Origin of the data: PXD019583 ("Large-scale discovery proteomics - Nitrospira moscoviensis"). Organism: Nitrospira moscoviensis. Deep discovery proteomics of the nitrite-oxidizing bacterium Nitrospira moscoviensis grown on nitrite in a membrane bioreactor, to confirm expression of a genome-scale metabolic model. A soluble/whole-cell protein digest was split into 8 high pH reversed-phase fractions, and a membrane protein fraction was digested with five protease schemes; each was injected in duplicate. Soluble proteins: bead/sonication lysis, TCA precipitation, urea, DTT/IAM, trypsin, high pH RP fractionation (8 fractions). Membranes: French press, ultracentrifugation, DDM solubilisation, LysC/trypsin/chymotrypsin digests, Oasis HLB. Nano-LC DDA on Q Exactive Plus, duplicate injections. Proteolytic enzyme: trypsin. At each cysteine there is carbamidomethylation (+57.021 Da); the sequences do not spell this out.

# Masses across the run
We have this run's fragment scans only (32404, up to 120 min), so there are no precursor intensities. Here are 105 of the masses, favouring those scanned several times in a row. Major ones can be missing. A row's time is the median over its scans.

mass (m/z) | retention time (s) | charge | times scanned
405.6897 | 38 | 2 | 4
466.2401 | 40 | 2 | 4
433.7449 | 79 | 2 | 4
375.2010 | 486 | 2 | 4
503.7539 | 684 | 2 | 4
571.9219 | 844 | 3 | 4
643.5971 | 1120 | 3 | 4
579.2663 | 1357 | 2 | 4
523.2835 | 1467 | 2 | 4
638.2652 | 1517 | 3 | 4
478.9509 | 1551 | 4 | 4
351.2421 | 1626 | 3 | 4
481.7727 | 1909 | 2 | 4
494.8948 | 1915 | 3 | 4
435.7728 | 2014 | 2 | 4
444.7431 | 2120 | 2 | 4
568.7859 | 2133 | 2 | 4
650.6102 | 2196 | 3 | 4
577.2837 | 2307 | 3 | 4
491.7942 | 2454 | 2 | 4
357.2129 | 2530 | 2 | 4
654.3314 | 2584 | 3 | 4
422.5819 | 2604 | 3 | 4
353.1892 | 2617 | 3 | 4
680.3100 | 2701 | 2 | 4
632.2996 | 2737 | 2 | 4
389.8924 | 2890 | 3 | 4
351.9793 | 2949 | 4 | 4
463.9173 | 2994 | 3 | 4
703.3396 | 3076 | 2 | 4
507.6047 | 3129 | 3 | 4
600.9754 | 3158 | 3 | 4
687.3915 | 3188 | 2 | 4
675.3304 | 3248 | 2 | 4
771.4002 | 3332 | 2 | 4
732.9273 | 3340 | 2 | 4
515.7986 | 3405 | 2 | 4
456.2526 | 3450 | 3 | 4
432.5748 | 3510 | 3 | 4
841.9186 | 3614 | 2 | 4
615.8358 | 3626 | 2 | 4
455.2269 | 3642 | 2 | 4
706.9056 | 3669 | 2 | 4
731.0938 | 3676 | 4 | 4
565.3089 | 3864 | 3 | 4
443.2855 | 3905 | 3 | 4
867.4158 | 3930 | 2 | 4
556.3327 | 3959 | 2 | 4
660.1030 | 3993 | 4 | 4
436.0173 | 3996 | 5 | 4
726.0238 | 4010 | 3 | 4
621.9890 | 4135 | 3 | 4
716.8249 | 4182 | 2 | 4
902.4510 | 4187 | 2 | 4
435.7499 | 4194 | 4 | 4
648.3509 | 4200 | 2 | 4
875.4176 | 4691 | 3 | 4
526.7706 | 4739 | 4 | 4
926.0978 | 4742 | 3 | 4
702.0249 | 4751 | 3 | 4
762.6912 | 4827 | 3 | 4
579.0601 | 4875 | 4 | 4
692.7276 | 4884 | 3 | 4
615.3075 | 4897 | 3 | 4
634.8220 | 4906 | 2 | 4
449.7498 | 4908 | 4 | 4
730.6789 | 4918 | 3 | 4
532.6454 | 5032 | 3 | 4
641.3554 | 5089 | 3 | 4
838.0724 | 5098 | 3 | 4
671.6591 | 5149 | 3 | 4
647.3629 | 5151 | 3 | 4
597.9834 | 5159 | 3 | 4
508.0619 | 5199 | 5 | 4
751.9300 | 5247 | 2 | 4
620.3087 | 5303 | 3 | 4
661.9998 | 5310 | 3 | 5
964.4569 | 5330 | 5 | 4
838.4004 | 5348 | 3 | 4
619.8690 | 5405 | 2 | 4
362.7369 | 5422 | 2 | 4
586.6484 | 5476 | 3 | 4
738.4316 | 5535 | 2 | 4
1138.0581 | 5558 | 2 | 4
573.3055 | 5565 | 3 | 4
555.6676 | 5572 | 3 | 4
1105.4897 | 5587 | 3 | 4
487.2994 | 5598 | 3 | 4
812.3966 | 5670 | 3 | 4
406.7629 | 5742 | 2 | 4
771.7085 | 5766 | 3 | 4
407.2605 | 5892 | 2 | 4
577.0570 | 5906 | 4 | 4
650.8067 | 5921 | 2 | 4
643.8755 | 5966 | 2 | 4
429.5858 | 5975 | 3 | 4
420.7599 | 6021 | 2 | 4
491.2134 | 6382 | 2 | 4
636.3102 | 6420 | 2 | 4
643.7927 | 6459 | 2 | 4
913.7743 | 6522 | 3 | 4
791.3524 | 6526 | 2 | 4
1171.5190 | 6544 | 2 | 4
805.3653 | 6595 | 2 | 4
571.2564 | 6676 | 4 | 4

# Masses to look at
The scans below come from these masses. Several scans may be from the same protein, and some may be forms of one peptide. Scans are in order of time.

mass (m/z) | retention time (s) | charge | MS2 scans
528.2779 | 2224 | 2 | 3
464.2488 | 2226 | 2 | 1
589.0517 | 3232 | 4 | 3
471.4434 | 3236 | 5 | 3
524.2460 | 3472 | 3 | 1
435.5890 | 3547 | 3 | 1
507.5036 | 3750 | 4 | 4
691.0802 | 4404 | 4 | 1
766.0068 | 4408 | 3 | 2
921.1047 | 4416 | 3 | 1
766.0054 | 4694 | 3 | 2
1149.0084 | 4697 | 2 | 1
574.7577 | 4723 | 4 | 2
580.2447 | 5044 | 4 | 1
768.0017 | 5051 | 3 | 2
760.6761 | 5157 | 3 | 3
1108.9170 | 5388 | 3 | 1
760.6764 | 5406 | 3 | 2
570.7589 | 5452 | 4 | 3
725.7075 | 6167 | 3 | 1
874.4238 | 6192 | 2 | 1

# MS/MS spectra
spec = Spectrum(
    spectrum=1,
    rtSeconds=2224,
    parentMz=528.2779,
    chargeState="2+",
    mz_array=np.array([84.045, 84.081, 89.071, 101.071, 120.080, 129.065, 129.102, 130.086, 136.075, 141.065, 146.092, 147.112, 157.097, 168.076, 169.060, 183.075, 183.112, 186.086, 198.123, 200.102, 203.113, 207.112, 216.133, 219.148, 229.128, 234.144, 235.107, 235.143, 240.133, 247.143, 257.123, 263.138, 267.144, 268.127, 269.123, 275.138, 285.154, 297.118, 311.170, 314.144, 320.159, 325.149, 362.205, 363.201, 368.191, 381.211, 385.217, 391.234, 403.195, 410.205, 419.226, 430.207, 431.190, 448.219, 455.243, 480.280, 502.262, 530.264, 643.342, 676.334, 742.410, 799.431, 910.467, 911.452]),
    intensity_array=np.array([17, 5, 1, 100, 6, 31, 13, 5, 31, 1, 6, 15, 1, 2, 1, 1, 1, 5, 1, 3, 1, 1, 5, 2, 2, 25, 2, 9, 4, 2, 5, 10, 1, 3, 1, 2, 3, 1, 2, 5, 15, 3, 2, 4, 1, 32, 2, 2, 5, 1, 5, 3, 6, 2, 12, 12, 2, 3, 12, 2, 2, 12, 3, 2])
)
Rank 1: GAQGVYVFSK (prob. 0.99)
Interpreted peaks:
* 84.045 = imm. Q-NH3
* 84.081 = imm. K-NH3
* 101.071 = a2
* 120.080 = imm. F
* 129.065 = b2
* 129.102 = y1-H2O
* 130.086 = y1-NH3
* 136.075 = imm. Y
* 147.112 = y1
* 157.097 = int(GV)
* 186.086 = int(QG)
* 200.102 = int(AQ)
* 207.112 = int(FS-CO)
* 216.133 = y2-H2O
* 219.148 = int(VF-CO)
* 229.128 = a3
* 234.144 = y2
* 235.107 = int(FS)
* 235.143 = int(VY-CO)
* 247.143 = int(VF)
* 257.123 = b3
* 263.138 = int(VY)
* 285.154 = int(QGV)
* 297.118 = b4-NH3
* 314.144 = b4
* 320.159 = int(GVY)
* 362.205 = int(VYV)
* 363.201 = y3-H2O
* 381.211 = y3
* 410.205 = int(YVF)
* 419.226 = int(GVYV)
* 448.219 = int(QGVY)
* 455.243 = y8-H2O(2+)
* 480.280 = y4
* 643.342 = y5
* 742.410 = y6
* 799.431 = y7
* 910.467 = y8-NH3

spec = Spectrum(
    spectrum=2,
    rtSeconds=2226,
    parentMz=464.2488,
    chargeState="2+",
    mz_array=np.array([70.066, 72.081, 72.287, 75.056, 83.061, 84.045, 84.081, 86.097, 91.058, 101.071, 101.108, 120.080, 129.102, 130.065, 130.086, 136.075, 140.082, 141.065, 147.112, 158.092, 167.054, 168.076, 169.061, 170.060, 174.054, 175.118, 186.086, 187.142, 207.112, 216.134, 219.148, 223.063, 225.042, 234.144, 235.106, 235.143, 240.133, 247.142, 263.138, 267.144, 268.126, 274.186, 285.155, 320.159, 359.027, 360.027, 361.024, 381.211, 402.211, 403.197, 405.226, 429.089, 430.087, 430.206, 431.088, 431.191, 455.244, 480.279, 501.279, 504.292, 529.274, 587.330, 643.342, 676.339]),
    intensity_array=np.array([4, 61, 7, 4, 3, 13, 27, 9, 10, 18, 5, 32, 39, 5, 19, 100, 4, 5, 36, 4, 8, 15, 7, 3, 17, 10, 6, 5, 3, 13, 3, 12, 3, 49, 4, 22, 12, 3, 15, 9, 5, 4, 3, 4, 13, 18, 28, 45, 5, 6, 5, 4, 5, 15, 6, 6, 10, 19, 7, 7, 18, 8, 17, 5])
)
Compared with scan 1, the neutral mass is about 128.06 Da lighter. Recurring here: scan 1's y1, y2, y3, y4 and y5. Shifted by that mass: scan 1's b4 to 186.086 (b2 here).
Rank 1: QGVYVFSK (prob. 0.99)
Interpreted peaks:
* 72.081 = imm. V
* 84.045 = imm. Q-NH3
* 84.081 = imm. K-NH3
* 101.071 = a1
* 101.108 = imm. K
* 120.080 = imm. F
* 129.102 = y1-H2O
* 130.086 = y1-NH3
* 136.075 = imm. Y
* 147.112 = y1
* 158.092 = a2
* 168.076 = b2-H2O
* 169.061 = b2-NH3
* 186.086 = b2
* 207.112 = int(FS-CO)
* 216.134 = y2-H2O
* 219.148 = int(VF-CO)
* 234.144 = y2
* 235.106 = int(FS)
* 235.143 = int(VY-CO)
* 247.142 = int(VF)
* 263.138 = int(VY)
* 267.144 = b3-H2O
* 268.126 = b3-NH3
* 285.155 = b3
* 320.159 = int(GVY)
* 381.211 = y3
* 430.206 = b4-H2O
* 431.191 = b4-NH3
* 455.244 = parent-H2O(2+)
* 480.279 = y4
* 529.274 = b5-H2O
* 643.342 = y5
* 676.339 = b6-H2O

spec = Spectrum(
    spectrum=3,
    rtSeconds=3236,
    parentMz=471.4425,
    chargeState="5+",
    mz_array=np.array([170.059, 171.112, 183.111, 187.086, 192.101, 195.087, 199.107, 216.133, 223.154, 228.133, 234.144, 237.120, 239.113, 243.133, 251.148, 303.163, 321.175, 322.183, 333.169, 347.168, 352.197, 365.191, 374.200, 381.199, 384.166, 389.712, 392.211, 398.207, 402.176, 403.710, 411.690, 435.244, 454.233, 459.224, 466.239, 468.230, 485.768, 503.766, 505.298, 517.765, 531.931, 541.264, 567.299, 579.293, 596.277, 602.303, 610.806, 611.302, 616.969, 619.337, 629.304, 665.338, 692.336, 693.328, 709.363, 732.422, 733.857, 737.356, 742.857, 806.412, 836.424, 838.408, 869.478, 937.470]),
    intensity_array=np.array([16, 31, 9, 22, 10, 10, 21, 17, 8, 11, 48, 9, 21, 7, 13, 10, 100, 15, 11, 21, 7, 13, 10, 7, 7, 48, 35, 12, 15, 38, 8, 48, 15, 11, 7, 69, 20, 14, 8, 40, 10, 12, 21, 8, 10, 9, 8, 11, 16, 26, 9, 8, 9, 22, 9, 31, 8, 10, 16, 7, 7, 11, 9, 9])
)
Rank 1: PTKNDHIEVWYTHLNLASSK (prob. 0.99)
Interpreted peaks:
* 171.112 = a2
* 199.107 = b2
* 216.133 = y2-H2O
* 223.154 = int(HI-CO)
* 228.133 = int(LN)
* 234.144 = y2
* 239.113 = int(TH)
* 243.133 = int(IE)
* 251.148 = int(HI)
* 303.163 = y3-H2O
* 321.175 = y3
* 347.168 = b6(2+)
* 352.197 = int(THL)
* 365.191 = int(HLN)
* 374.200 = y4-H2O
* 384.166 = int(YTH-H2O)
* 392.211 = y4
* 402.176 = int(YTH)
* 403.710 = b7(2+)
* 435.244 = y8(2+)
* 459.224 = b8-H2O(2+)
* 466.239 = int(THLN)
* 468.230 = b8(2+)
* 485.768 = y9(2+)
* 505.298 = y5
* 517.765 = b9(2+)
* 541.264 = b13(3+)
* 567.299 = y10(2+)
* 610.806 = b10(2+)
* 611.302 = b10(2+)+i
* 616.969 = b15(3+)
* 619.337 = y6
* 665.338 = a6
* 692.336 = b11(2+)
* 693.328 = b6
* 732.422 = y7
* 733.857 = b12-H2O(2+)
* 742.857 = b12(2+)
* 806.412 = b7
* 869.478 = y8

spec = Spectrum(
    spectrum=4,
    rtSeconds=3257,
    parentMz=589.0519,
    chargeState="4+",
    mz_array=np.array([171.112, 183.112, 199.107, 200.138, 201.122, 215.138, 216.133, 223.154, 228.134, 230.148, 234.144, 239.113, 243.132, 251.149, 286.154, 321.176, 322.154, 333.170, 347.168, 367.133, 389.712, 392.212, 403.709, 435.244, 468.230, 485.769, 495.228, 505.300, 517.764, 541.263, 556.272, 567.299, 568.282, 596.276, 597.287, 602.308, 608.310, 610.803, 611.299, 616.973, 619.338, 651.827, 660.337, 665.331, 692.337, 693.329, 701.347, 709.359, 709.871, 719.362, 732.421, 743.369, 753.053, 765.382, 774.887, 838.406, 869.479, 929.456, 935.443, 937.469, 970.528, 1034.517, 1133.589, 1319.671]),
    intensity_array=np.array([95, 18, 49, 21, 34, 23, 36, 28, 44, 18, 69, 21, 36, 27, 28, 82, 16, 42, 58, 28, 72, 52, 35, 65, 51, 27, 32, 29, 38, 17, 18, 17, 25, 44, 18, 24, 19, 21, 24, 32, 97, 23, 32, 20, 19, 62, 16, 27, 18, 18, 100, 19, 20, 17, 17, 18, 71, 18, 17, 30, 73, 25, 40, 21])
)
Same neutral mass as scan 3, in a different charge state and at about the same time. Recurring here: that scan's y4, y5, y6, y7, y8, y8(2+), y9(2+) and y10(2+).
Rank 1: PTKNDHIEVWYTHLNLASSK (prob. 0.99)
Interpreted peaks:
* 171.112 = a2
* 199.107 = b2
* 200.138 = int(LN-CO)
* 215.138 = int(IE-CO)
* 216.133 = y2-H2O
* 223.154 = int(HI-CO)
* 228.134 = int(LN)
* 230.148 = int(TK)
* 234.144 = y2
* 239.113 = int(TH)
* 243.132 = int(IE)
* 251.149 = int(HI)
* 286.154 = int(VW)
* 321.176 = y3
* 347.168 = b6(2+)
* 367.133 = int(NDH)
* 392.212 = y4
* 403.709 = b7(2+)
* 435.244 = y8(2+)
* 468.230 = b8(2+)
* 485.769 = y9(2+)
* 495.228 = int(KNDH)
* 505.300 = y5
* 517.764 = b9(2+)
* 541.263 = b13(3+)
* 556.272 = b5
* 567.299 = y10(2+)
* 602.308 = y6-NH3
* 610.803 = b10(2+)
* 611.299 = b10(2+)+i
* 616.973 = b15(3+)
* 619.338 = y6
* 651.827 = y11-NH3(2+)
* 660.337 = y11(2+)
* 665.331 = a6
* 692.337 = b11(2+)
* 693.329 = b6
* 709.871 = y12(2+)
* 732.421 = y7
* 765.382 = y13-H2O(2+)
* 869.479 = y8
* 970.528 = y9
* 1034.517 = b9
* 1133.589 = y10
* 1319.671 = y11

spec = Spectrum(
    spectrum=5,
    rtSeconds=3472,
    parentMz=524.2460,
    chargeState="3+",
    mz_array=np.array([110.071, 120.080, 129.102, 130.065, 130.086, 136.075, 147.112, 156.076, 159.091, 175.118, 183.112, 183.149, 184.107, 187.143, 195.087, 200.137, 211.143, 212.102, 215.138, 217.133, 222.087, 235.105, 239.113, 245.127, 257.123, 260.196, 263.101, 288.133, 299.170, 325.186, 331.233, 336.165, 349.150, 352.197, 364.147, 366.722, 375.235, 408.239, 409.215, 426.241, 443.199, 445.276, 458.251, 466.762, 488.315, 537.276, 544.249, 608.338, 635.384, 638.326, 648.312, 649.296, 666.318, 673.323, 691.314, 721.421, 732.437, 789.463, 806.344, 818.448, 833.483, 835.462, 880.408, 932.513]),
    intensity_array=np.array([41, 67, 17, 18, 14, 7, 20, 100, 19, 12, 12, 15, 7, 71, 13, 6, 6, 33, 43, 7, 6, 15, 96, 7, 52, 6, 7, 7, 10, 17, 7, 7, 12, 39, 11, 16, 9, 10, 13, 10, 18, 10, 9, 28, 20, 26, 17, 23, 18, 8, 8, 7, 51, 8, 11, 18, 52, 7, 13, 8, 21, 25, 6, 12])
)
Rank 1: THIGQEVDFTWTH (prob. 0.99)
Interpreted peaks:
* 110.071 = imm. H
* 120.080 = imm. F
* 156.076 = y1
* 159.091 = imm. W
* 235.105 = int(DF-CO)
* 239.113 = b2
* 257.123 = y2
* 263.101 = int(DF)
* 288.133 = int(TW)
* 299.170 = int(IGQ)
* 352.197 = b3
* 364.147 = int(DFT)
* 409.215 = b4
* 443.199 = y3
* 537.276 = b5
* 544.249 = y4
* 638.326 = a6
* 648.312 = b6-H2O
* 649.296 = b6-NH3
* 666.318 = b6
* 691.314 = y5
* 806.344 = y6
* 880.408 = b8

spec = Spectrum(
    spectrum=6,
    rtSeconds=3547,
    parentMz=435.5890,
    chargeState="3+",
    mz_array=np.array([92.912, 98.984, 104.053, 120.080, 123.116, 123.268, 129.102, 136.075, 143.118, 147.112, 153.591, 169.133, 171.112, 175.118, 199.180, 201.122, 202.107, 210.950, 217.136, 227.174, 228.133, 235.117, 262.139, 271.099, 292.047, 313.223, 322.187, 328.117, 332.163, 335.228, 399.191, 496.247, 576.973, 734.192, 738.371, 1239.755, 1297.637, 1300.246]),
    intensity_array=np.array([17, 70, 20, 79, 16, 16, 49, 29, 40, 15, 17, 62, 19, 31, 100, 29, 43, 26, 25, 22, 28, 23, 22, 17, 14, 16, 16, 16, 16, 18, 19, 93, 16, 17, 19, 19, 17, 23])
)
Rank 1: LILGGIEIPHDK (prob. 0.90)
Interpreted peaks:
* 129.102 = y1-H2O
* 147.112 = y1
* 199.180 = a2
* 227.174 = b2
* 228.133 = int(LGG)
* 262.139 = y2
* 399.191 = y3
* 496.247 = y4
* 738.371 = y6

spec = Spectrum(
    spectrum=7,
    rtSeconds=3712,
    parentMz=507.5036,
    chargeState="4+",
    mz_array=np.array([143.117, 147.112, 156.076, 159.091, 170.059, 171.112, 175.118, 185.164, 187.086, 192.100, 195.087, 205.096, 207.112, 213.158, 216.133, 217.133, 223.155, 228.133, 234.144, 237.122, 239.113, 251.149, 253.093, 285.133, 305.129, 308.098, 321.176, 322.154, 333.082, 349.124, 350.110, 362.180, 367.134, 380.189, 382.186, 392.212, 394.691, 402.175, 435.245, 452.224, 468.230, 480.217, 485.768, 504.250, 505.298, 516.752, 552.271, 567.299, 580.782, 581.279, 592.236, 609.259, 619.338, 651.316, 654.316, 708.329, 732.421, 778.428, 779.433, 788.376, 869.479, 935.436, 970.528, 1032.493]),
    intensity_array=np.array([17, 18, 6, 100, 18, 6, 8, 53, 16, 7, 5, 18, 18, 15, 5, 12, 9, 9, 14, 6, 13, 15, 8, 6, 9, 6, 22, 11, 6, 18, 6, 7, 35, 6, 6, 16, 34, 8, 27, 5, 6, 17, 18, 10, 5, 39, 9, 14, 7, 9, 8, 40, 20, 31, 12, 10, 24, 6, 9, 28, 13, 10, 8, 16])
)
Compared with scan 3, this peptide measures about 326.19 Da lighter. The peaks in common include scan 3's y4, y5, y6, y7, y8, y8(2+), y9(2+) and y10(2+). Moved by the same mass: scan 3's b6 to 367.134 (b3 here), b7 to 480.217 (b4 here).
Rank 1: NDHIEVWYTHLNLASSK (prob. 0.99)
Interpreted peaks:
* 147.112 = y1
* 159.091 = imm. W
* 216.133 = y2-H2O
* 223.155 = int(HI-CO)
* 228.133 = int(LN)
* 234.144 = y2
* 239.113 = int(TH)
* 251.149 = int(HI)
* 253.093 = int(DH)
* 321.176 = y3
* 349.124 = b3-H2O
* 350.110 = b3-NH3
* 362.180 = int(HIE-H2O)
* 367.134 = b3
* 380.189 = int(HIE)
* 392.212 = y4
* 402.175 = int(YTH)
* 435.245 = y8(2+)
* 452.224 = a4
* 480.217 = b4
* 485.768 = y9(2+)
* 505.298 = y5
* 567.299 = y10(2+)
* 592.236 = b5-NH3
* 609.259 = b5
* 619.338 = y6
* 708.329 = b6
* 732.421 = y7
* 869.479 = y8
* 970.528 = y9
Another precursor seems to contribute: VIFGAPFHFNQSR (3+, m/z 507.26): y1 175.118, b2 213.158, y4 504.250, y5 651.316, y6 788.376, y8 1032.493

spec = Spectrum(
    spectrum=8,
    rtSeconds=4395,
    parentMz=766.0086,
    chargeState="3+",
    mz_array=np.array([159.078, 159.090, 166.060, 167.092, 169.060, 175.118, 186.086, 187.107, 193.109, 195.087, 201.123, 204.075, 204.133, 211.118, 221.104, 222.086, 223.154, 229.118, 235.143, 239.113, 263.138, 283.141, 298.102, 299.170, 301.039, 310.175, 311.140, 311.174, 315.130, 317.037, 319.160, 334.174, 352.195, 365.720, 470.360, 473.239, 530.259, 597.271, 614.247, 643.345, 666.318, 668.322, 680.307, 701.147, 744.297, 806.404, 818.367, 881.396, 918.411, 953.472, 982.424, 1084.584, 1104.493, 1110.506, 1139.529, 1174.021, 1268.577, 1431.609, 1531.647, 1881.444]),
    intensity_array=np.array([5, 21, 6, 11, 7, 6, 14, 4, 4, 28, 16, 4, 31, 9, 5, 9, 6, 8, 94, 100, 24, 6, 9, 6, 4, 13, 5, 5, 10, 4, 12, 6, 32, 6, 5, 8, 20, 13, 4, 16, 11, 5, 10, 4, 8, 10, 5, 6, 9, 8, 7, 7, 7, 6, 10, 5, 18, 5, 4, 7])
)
Relative to scan 5, this peptide measures about 725.29 Da heavier. The peaks in common include scan 5's b2, b3 and b6. Moved by the same mass: scan 5's y2 to 982.424 (y8 here), y6 to 1531.647 (y12 here).
Rank 1: THIGQEVDFTWTHM[+15.9949]FMDGK (prob. 0.95)
Interpreted peaks:
* 159.090 = imm. W
* 187.107 = y2-NH3
* 204.133 = y2
* 211.118 = a2
* 221.104 = b2-H2O
* 239.113 = b2
* 299.170 = int(IGQ)
* 315.130 = int(GQE)
* 319.160 = y3
* 352.195 = b3
* 597.271 = y5
* 666.318 = b6
* 680.307 = y6-CH4SO
* 744.297 = y6
* 918.411 = y8-CH4SO
* 982.424 = y8
* 1104.493 = y9-CH4SO
* 1110.506 = b10-H2O
* 1531.647 = y12

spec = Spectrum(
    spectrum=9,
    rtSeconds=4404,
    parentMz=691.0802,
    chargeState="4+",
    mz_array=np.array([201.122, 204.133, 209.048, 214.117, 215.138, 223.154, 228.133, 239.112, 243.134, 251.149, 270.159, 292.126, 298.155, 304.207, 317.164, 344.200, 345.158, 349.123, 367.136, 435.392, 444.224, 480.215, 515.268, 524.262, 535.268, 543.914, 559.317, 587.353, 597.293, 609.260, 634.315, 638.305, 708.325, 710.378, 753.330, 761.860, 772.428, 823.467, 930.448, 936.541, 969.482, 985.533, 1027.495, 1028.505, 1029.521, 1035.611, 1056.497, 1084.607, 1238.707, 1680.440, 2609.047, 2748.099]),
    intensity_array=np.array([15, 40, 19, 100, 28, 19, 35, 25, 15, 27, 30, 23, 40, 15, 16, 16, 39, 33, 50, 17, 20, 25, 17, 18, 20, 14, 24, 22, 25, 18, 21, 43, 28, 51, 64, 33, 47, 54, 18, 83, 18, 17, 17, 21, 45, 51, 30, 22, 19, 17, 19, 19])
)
Against scan 7, this peptide measures about 734.31 Da heavier. The peaks in common include that scan's b3, b4, b5 and b6.
Rank 1: NDHIEVWYTHLNLASSKDNWYR (prob. 0.90)
Interpreted peaks:
* 349.123 = b3-H2O
* 367.136 = b3
* 480.215 = b4
* 524.262 = y3
* 535.268 = y13(3+)
* 609.260 = b5
* 638.305 = y4
* 708.325 = b6
* 753.330 = y5
* 761.860 = b12(2+)
* 1027.495 = y16(2+)

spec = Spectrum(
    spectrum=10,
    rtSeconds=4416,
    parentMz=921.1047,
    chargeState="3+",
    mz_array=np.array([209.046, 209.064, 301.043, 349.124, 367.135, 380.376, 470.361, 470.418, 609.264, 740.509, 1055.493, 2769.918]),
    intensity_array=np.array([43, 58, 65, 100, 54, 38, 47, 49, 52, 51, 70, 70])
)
Compared with scan 7, the neutral mass is about 734.31 Da heavier. Shared peaks include scan 7's b3 and b5. Shifted by that mass: scan 7's y3 to 1055.493 (y8 here).
Rank 1: NDHIEVWYTHLNLASSKDNWYR (prob. 0.60) / something else (prob. 0.40)
Interpreted peaks:
* 349.124 = b3-H2O
* 367.135 = b3
* 609.264 = b5
* 1055.493 = y8

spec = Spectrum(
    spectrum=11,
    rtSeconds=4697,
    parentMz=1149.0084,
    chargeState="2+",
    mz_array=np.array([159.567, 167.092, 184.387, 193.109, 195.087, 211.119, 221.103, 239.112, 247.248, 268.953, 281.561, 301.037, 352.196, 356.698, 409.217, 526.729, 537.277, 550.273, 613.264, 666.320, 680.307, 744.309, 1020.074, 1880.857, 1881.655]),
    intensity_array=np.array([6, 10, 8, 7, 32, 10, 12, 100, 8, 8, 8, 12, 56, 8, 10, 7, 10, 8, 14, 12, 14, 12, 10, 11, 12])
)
Rank 1: THIGQEVDFTWTHMFM[+15.9949]DGK selected as M+1 (prob. 0.90)
Interpreted peaks:
* 211.119 = a2
* 221.103 = b2-H2O
* 239.112 = b2
* 352.196 = b3
* 409.217 = b4
* 537.277 = b5
* 613.264 = y5
* 666.320 = b6
* 680.307 = y6-CH4SO
* 744.309 = y6

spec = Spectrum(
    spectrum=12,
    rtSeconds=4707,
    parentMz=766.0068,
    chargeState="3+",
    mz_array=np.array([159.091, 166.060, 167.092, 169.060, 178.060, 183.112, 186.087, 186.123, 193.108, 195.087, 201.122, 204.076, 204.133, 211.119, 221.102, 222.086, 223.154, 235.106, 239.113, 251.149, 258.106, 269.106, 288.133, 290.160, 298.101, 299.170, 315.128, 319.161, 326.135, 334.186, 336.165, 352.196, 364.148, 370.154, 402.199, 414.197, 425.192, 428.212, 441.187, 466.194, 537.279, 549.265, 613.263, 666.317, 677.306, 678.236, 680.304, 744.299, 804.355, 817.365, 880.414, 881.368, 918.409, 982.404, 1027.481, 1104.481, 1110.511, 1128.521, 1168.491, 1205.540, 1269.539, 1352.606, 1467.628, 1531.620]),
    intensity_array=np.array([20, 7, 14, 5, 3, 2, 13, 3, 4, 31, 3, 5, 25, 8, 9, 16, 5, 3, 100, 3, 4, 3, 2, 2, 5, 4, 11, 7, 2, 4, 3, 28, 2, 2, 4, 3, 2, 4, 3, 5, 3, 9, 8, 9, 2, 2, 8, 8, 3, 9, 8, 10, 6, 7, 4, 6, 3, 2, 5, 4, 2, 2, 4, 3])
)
Same precursor as scan 8, but 5 min later. A modification may sit on another residue here, which would move the fragments between the two sites. The peaks in common include that scan's b2, b3, b6, y2, y3, y6, y8 and y12.
Rank 1: THIGQEVDFTWTHMFM[+15.9949]DGK (prob. 0.99)
Interpreted peaks:
* 159.091 = imm. W
* 186.087 = int(GQ)
* 186.123 = y2-H2O
* 204.133 = y2
* 211.119 = a2
* 221.102 = b2-H2O
* 223.154 = int(HI-CO)
* 239.113 = b2
* 251.149 = int(HI)
* 258.106 = int(QE)
* 269.106 = int(HM)
* 288.133 = int(TW)
* 299.170 = int(IGQ)
* 315.128 = int(GQE)
* 319.161 = y3
* 334.186 = b3-H2O
* 352.196 = b3
* 364.148 = y6-NH3(2+)
* 370.154 = int(THM)
* 402.199 = y4-CH4SO
* 414.197 = int(GQEV)
* 425.192 = int(WTH)
* 428.212 = int(IGQE)
* 441.187 = y7(2+)
* 466.194 = y4
* 537.279 = b5
* 549.265 = y5-CH4SO
* 613.263 = y5
* 666.317 = b6
* 680.304 = y6-CH4SO
* 744.299 = y6
* 817.365 = y7-CH4SO
* 880.414 = b8
* 881.368 = y7
* 918.409 = y8-CH4SO
* 982.404 = y8
* 1027.481 = b9
* 1110.511 = b10-H2O
* 1128.521 = b10
* 1168.491 = y9
* 1205.540 = y10-CH4SO
* 1269.539 = y10
* 1352.606 = y11-CH4SO
* 1467.628 = y12-CH4SO
* 1531.620 = y12

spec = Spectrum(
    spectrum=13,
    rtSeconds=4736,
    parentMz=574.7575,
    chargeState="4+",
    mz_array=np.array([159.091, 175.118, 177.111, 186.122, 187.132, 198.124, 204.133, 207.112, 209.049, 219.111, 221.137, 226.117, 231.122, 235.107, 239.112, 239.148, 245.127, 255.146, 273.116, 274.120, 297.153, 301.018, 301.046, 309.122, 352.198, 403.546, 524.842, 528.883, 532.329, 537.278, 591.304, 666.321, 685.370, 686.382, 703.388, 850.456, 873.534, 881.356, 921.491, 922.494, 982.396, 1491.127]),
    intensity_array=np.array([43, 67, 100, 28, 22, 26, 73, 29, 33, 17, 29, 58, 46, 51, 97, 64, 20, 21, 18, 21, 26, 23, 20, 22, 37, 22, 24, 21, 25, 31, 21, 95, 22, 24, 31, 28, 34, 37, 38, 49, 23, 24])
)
Rank 1: THIGQEVDFTWTHM[+15.9949]FMDGK (prob. 0.45) / THIGQEVDFTWTHMFM[+15.9949]DGK (prob. 0.45)
The fragments leave the site open.
Interpreted peaks, taking the likeliest candidate:
* 159.091 = imm. W
* 186.122 = y2-H2O
* 204.133 = y2
* 239.112 = b2
* 352.198 = b3
* 537.278 = b5
* 666.321 = b6
* 881.356 = y7
* 982.396 = y8

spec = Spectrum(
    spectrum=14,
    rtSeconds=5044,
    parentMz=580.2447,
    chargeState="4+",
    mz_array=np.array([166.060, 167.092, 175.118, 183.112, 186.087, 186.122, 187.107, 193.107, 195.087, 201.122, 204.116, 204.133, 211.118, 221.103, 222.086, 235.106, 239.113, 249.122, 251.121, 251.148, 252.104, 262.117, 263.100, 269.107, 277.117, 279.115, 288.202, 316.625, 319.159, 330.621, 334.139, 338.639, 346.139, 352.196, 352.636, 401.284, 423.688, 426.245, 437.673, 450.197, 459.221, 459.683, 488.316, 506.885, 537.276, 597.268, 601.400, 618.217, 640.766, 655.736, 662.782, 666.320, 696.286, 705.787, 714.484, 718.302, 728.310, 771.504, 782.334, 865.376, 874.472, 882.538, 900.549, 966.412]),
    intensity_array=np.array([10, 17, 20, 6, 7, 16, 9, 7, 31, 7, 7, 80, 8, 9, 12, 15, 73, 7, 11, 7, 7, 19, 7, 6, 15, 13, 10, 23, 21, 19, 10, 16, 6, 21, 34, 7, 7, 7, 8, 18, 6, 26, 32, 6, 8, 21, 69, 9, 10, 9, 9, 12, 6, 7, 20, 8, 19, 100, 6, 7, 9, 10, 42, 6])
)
Against scan 8, this peptide measures about 21.95 Da heavier. The peaks in common include that scan's b2, b3, y2, y3 and y5.
Rank 1: THIGQEVDFTWTHMFMDGK with a calcium ion in place of two protons (+37.947 Da); the site is not settled (prob. 0.90)
Interpreted peaks:
* 186.122 = y2-H2O
* 187.107 = y2-NH3
* 204.133 = y2
* 211.118 = a2
* 221.103 = b2-H2O
* 239.113 = b2
* 319.159 = y3
* 352.196 = b3
* 352.636 = b6(2+)
* 450.197 = y4
* 459.683 = b8(2+)
* 537.276 = b5
* 597.268 = y5
* 718.302 = b12-H2O(2+)
* 728.310 = y6
* 966.412 = y8

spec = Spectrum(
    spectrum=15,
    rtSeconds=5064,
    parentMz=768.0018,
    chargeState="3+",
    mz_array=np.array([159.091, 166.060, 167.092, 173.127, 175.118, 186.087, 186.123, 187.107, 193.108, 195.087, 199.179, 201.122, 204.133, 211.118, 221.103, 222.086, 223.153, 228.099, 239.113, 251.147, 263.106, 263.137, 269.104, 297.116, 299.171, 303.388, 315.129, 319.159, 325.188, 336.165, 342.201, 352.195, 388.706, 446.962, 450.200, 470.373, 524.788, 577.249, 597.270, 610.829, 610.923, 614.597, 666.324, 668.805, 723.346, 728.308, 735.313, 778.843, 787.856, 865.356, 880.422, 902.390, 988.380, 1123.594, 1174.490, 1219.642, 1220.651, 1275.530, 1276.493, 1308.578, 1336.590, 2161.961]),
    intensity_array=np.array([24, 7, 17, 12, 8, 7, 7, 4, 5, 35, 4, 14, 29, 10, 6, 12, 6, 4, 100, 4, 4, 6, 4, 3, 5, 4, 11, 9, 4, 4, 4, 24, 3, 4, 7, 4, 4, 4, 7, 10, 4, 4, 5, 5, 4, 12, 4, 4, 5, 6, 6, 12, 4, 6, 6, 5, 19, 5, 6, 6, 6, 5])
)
Rank 1: none found

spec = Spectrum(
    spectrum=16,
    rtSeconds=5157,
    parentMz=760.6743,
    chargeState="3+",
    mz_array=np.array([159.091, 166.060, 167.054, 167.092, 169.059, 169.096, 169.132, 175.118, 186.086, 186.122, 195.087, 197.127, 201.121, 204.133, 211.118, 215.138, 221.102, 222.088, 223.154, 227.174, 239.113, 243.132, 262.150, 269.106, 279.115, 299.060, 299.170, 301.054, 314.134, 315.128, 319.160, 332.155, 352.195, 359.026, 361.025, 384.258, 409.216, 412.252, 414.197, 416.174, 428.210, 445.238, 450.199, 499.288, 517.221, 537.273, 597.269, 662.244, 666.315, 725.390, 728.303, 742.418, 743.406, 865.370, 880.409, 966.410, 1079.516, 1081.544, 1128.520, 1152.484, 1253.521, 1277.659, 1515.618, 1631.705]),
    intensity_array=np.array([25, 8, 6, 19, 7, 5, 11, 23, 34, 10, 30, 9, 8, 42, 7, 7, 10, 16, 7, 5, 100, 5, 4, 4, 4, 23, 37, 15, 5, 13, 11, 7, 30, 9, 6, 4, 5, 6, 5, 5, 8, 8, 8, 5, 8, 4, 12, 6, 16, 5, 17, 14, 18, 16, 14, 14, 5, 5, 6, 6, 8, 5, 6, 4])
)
Relative to scan 12, this peptide measures about 16.00 Da lighter. The peaks in common include that scan's b2, b3, b5, b6, b8, b10, y2 and y3. Shifted by that mass: that scan's y4 to 450.199, y5 to 597.269, y6 to 728.303, y7 to 865.370, y8 to 966.410.
Rank 1: THIGQEVDFTWTHMFMDGK (prob. 0.99)
Interpreted peaks:
* 159.091 = imm. W
* 186.086 = int(GQ)
* 186.122 = y2-H2O
* 204.133 = y2
* 211.118 = a2
* 221.102 = b2-H2O
* 239.113 = b2
* 269.106 = int(HM)
* 279.115 = int(MF)
* 299.170 = int(IGQ)
* 315.128 = int(GQE)
* 319.160 = y3
* 352.195 = b3
* 409.216 = b4
* 414.197 = int(GQEV)
* 416.174 = int(HMF)
* 428.210 = int(IGQE)
* 450.199 = y4
* 517.221 = int(THMF)
* 537.273 = b5
* 597.269 = y5
* 666.315 = b6
* 728.303 = y6
* 865.370 = y7
* 880.409 = b8
* 966.410 = y8
* 1128.520 = b10
* 1152.484 = y9
* 1253.521 = y10
* 1515.618 = y12

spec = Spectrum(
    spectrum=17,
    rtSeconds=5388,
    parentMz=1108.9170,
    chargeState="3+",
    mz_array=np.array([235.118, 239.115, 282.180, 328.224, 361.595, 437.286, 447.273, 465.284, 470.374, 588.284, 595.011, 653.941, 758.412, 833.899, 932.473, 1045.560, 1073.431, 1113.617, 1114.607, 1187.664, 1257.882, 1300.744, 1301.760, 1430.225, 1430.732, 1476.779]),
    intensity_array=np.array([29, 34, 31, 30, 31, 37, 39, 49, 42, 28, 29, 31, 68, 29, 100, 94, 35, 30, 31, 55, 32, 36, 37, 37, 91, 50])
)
Rank 1: unknown

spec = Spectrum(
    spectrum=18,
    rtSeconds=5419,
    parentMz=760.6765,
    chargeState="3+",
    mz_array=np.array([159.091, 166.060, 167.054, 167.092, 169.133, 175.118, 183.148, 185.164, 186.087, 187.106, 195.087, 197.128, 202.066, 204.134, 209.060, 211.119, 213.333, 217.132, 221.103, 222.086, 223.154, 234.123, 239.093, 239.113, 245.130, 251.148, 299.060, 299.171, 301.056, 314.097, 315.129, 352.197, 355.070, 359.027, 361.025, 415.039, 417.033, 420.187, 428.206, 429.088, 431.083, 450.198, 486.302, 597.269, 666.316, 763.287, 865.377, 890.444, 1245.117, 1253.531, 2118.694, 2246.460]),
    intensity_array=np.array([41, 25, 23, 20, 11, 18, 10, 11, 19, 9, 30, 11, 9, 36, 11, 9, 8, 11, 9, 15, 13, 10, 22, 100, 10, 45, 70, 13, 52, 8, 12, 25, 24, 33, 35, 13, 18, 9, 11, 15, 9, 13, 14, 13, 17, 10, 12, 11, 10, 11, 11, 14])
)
The same precursor as scan 16, but 4 min later. The peaks in common include scan 16's b2, b3, b6, y2, y4, y5, y7 and y10.
Rank 1: THIGQEVDFTWTHMFMDGK (prob. 0.90)
Interpreted peaks:
* 159.091 = imm. W
* 187.106 = y2-NH3
* 204.134 = y2
* 211.119 = a2
* 221.103 = b2-H2O
* 239.113 = b2
* 299.171 = int(IGQ)
* 315.129 = int(GQE)
* 352.197 = b3
* 450.198 = y4
* 597.269 = y5
* 666.316 = b6
* 865.377 = y7
* 1253.531 = y10

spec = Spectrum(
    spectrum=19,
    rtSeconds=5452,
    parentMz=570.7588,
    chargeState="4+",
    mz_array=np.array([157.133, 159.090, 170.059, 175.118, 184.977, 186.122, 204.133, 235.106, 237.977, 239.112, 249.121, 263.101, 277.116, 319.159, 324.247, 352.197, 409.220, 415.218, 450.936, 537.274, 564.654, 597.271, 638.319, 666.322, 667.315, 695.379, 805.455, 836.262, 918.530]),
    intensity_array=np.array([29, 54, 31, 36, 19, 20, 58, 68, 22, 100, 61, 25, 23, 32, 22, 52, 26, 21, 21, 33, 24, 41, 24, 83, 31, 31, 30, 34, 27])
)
Same neutral mass as scan 18, in a different charge state. The peaks in common include scan 18's b2, b3, b6, y2 and y5.
Rank 1: THIGQEVDFTWTHMFMDGK (prob. 0.90)
Interpreted peaks:
* 159.090 = imm. W
* 186.122 = y2-H2O
* 204.133 = y2
* 235.106 = int(DF-CO)
* 239.112 = b2
* 249.121 = int(FT)
* 263.101 = int(DF)
* 319.159 = y3
* 352.197 = b3
* 409.220 = b4
* 537.274 = b5
* 597.271 = y5
* 638.319 = a6
* 666.322 = b6

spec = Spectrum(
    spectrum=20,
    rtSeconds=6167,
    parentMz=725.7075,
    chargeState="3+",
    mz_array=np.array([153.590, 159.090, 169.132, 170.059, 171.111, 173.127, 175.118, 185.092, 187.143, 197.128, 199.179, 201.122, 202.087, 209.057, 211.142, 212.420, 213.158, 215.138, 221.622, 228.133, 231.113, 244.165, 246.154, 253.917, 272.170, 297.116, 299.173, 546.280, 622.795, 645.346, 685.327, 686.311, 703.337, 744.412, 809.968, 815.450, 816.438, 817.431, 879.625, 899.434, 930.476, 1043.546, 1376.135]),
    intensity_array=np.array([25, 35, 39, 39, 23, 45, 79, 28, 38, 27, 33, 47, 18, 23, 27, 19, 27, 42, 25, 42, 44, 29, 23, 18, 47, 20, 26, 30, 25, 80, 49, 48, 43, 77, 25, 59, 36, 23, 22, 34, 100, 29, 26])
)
Rank 1: QFEANIITTNLDAVVNWAR (prob. 0.99)
Interpreted peaks:
* 159.090 = imm. W
* 171.111 = int(AV)
* 175.118 = y1
* 187.143 = int(IT-CO)
* 197.128 = int(IT-H2O)
* 215.138 = int(IT)
* 228.133 = int(NI)
* 246.154 = y2
* 299.173 = int(ANI)
* 546.280 = y4
* 645.346 = y5
* 685.327 = b6-H2O
* 686.311 = b6-NH3
* 703.337 = b6
* 744.412 = y6
* 815.450 = y7
* 930.476 = y8
* 1043.546 = y9

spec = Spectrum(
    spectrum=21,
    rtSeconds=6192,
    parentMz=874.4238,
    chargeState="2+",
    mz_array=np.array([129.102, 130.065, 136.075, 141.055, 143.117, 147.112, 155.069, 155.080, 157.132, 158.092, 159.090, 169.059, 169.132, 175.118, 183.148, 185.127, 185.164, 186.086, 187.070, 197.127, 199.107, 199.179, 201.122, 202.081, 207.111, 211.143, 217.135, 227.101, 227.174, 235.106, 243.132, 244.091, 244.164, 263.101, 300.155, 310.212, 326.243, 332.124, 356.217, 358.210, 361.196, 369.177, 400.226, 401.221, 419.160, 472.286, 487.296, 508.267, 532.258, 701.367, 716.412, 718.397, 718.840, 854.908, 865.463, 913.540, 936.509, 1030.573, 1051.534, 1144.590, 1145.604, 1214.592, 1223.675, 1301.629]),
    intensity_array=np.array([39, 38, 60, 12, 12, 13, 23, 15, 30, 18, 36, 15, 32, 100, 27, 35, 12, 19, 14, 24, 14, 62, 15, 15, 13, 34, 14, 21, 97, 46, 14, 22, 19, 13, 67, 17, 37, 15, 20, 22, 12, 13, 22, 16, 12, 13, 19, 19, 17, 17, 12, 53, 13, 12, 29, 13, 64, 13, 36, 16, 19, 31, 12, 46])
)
Rank 1: IADFSYDAFPIFWR (prob. 0.99)
Interpreted peaks:
* 136.075 = imm. Y
* 157.132 = a2
* 158.092 = y1-NH3
* 159.090 = imm. W
* 175.118 = y1
* 185.127 = b2
* 300.155 = b3
* 358.210 = int(FPI)
* 361.196 = y2
* 508.267 = y3
* 701.367 = y5-NH3
* 718.397 = y5
* 865.463 = y6
* 936.509 = y7
* 1051.534 = y8
* 1214.592 = y9
* 1301.629 = y10

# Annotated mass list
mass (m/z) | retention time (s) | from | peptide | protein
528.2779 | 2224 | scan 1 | GAQGVYVFSK | Alginate export domain-containing protein (A0A0K2GIM6)
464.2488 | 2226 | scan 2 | QGVYVFSK | Alginate export domain-containing protein (A0A0K2GIM6)
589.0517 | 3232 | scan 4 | PTKNDHIEVWYTHLNLASSK | Alginate export domain-containing protein (A0A0K2GIM6)
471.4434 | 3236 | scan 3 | PTKNDHIEVWYTHLNLASSK | Alginate export domain-containing protein (A0A0K2GIM6)
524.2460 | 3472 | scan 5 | THIGQEVDFTWTH | Alginate export domain-containing protein (A0A0K2GIM6)
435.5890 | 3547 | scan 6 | LILGGIEIPHDK | ispF
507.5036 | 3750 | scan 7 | NDHIEVWYTHLNLASSK | Alginate export domain-containing protein (A0A0K2GIM6)
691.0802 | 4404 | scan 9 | NDHIEVWYTHLNLASSKDNWYR | Alginate export domain-containing protein (A0A0K2GIM6)
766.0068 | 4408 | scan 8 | THIGQEVDFTWTHM[+15.9949]FMDGK | Alginate export domain-containing protein (A0A0K2GIM6)
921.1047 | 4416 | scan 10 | NDHIEVWYTHLNLASSKDNWYR (uncertain) | Alginate export domain-containing protein (A0A0K2GIM6), if the peptide is right
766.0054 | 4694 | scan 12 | THIGQEVDFTWTHMFM[+15.9949]DGK | Alginate export domain-containing protein (A0A0K2GIM6)
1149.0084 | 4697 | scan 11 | THIGQEVDFTWTHMFM[+15.9949]DGK selected as M+1 | Alginate export domain-containing protein (A0A0K2GIM6)
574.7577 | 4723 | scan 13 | THIGQEVDFTWTHM[+15.9949]FMDGK (site uncertain) | Alginate export domain-containing protein (A0A0K2GIM6)
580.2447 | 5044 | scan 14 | THIGQEVDFTWTHMFMDGK plus a calcium ion in place of two protons (+37.947 Da), site not determined | Alginate export domain-containing protein (A0A0K2GIM6)
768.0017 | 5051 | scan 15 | unassigned | -
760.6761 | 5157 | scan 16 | THIGQEVDFTWTHMFMDGK | Alginate export domain-containing protein (A0A0K2GIM6)
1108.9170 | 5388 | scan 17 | unassigned | -
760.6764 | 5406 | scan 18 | THIGQEVDFTWTHMFMDGK | Alginate export domain-containing protein (A0A0K2GIM6)
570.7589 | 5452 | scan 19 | THIGQEVDFTWTHMFMDGK | Alginate export domain-containing protein (A0A0K2GIM6)
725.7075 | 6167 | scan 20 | QFEANIITTNLDAVVNWAR | nuoB
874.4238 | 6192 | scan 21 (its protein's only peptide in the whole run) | IADFSYDAFPIFWR | cellulase (A0A0K2G933) (rests on one peptide)

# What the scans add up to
- Scans 1, 2, 3, 4, 5, 7, 8, 9, 11, 12, 13, 14, 16, 18 and 19: 7 peptides of Alginate export domain-containing protein (NITMOv2_4425, A0A0K2GIM6). These scans cover residues 473-507 and 513-531 of its 568 residues. Scan 10 may belong here too.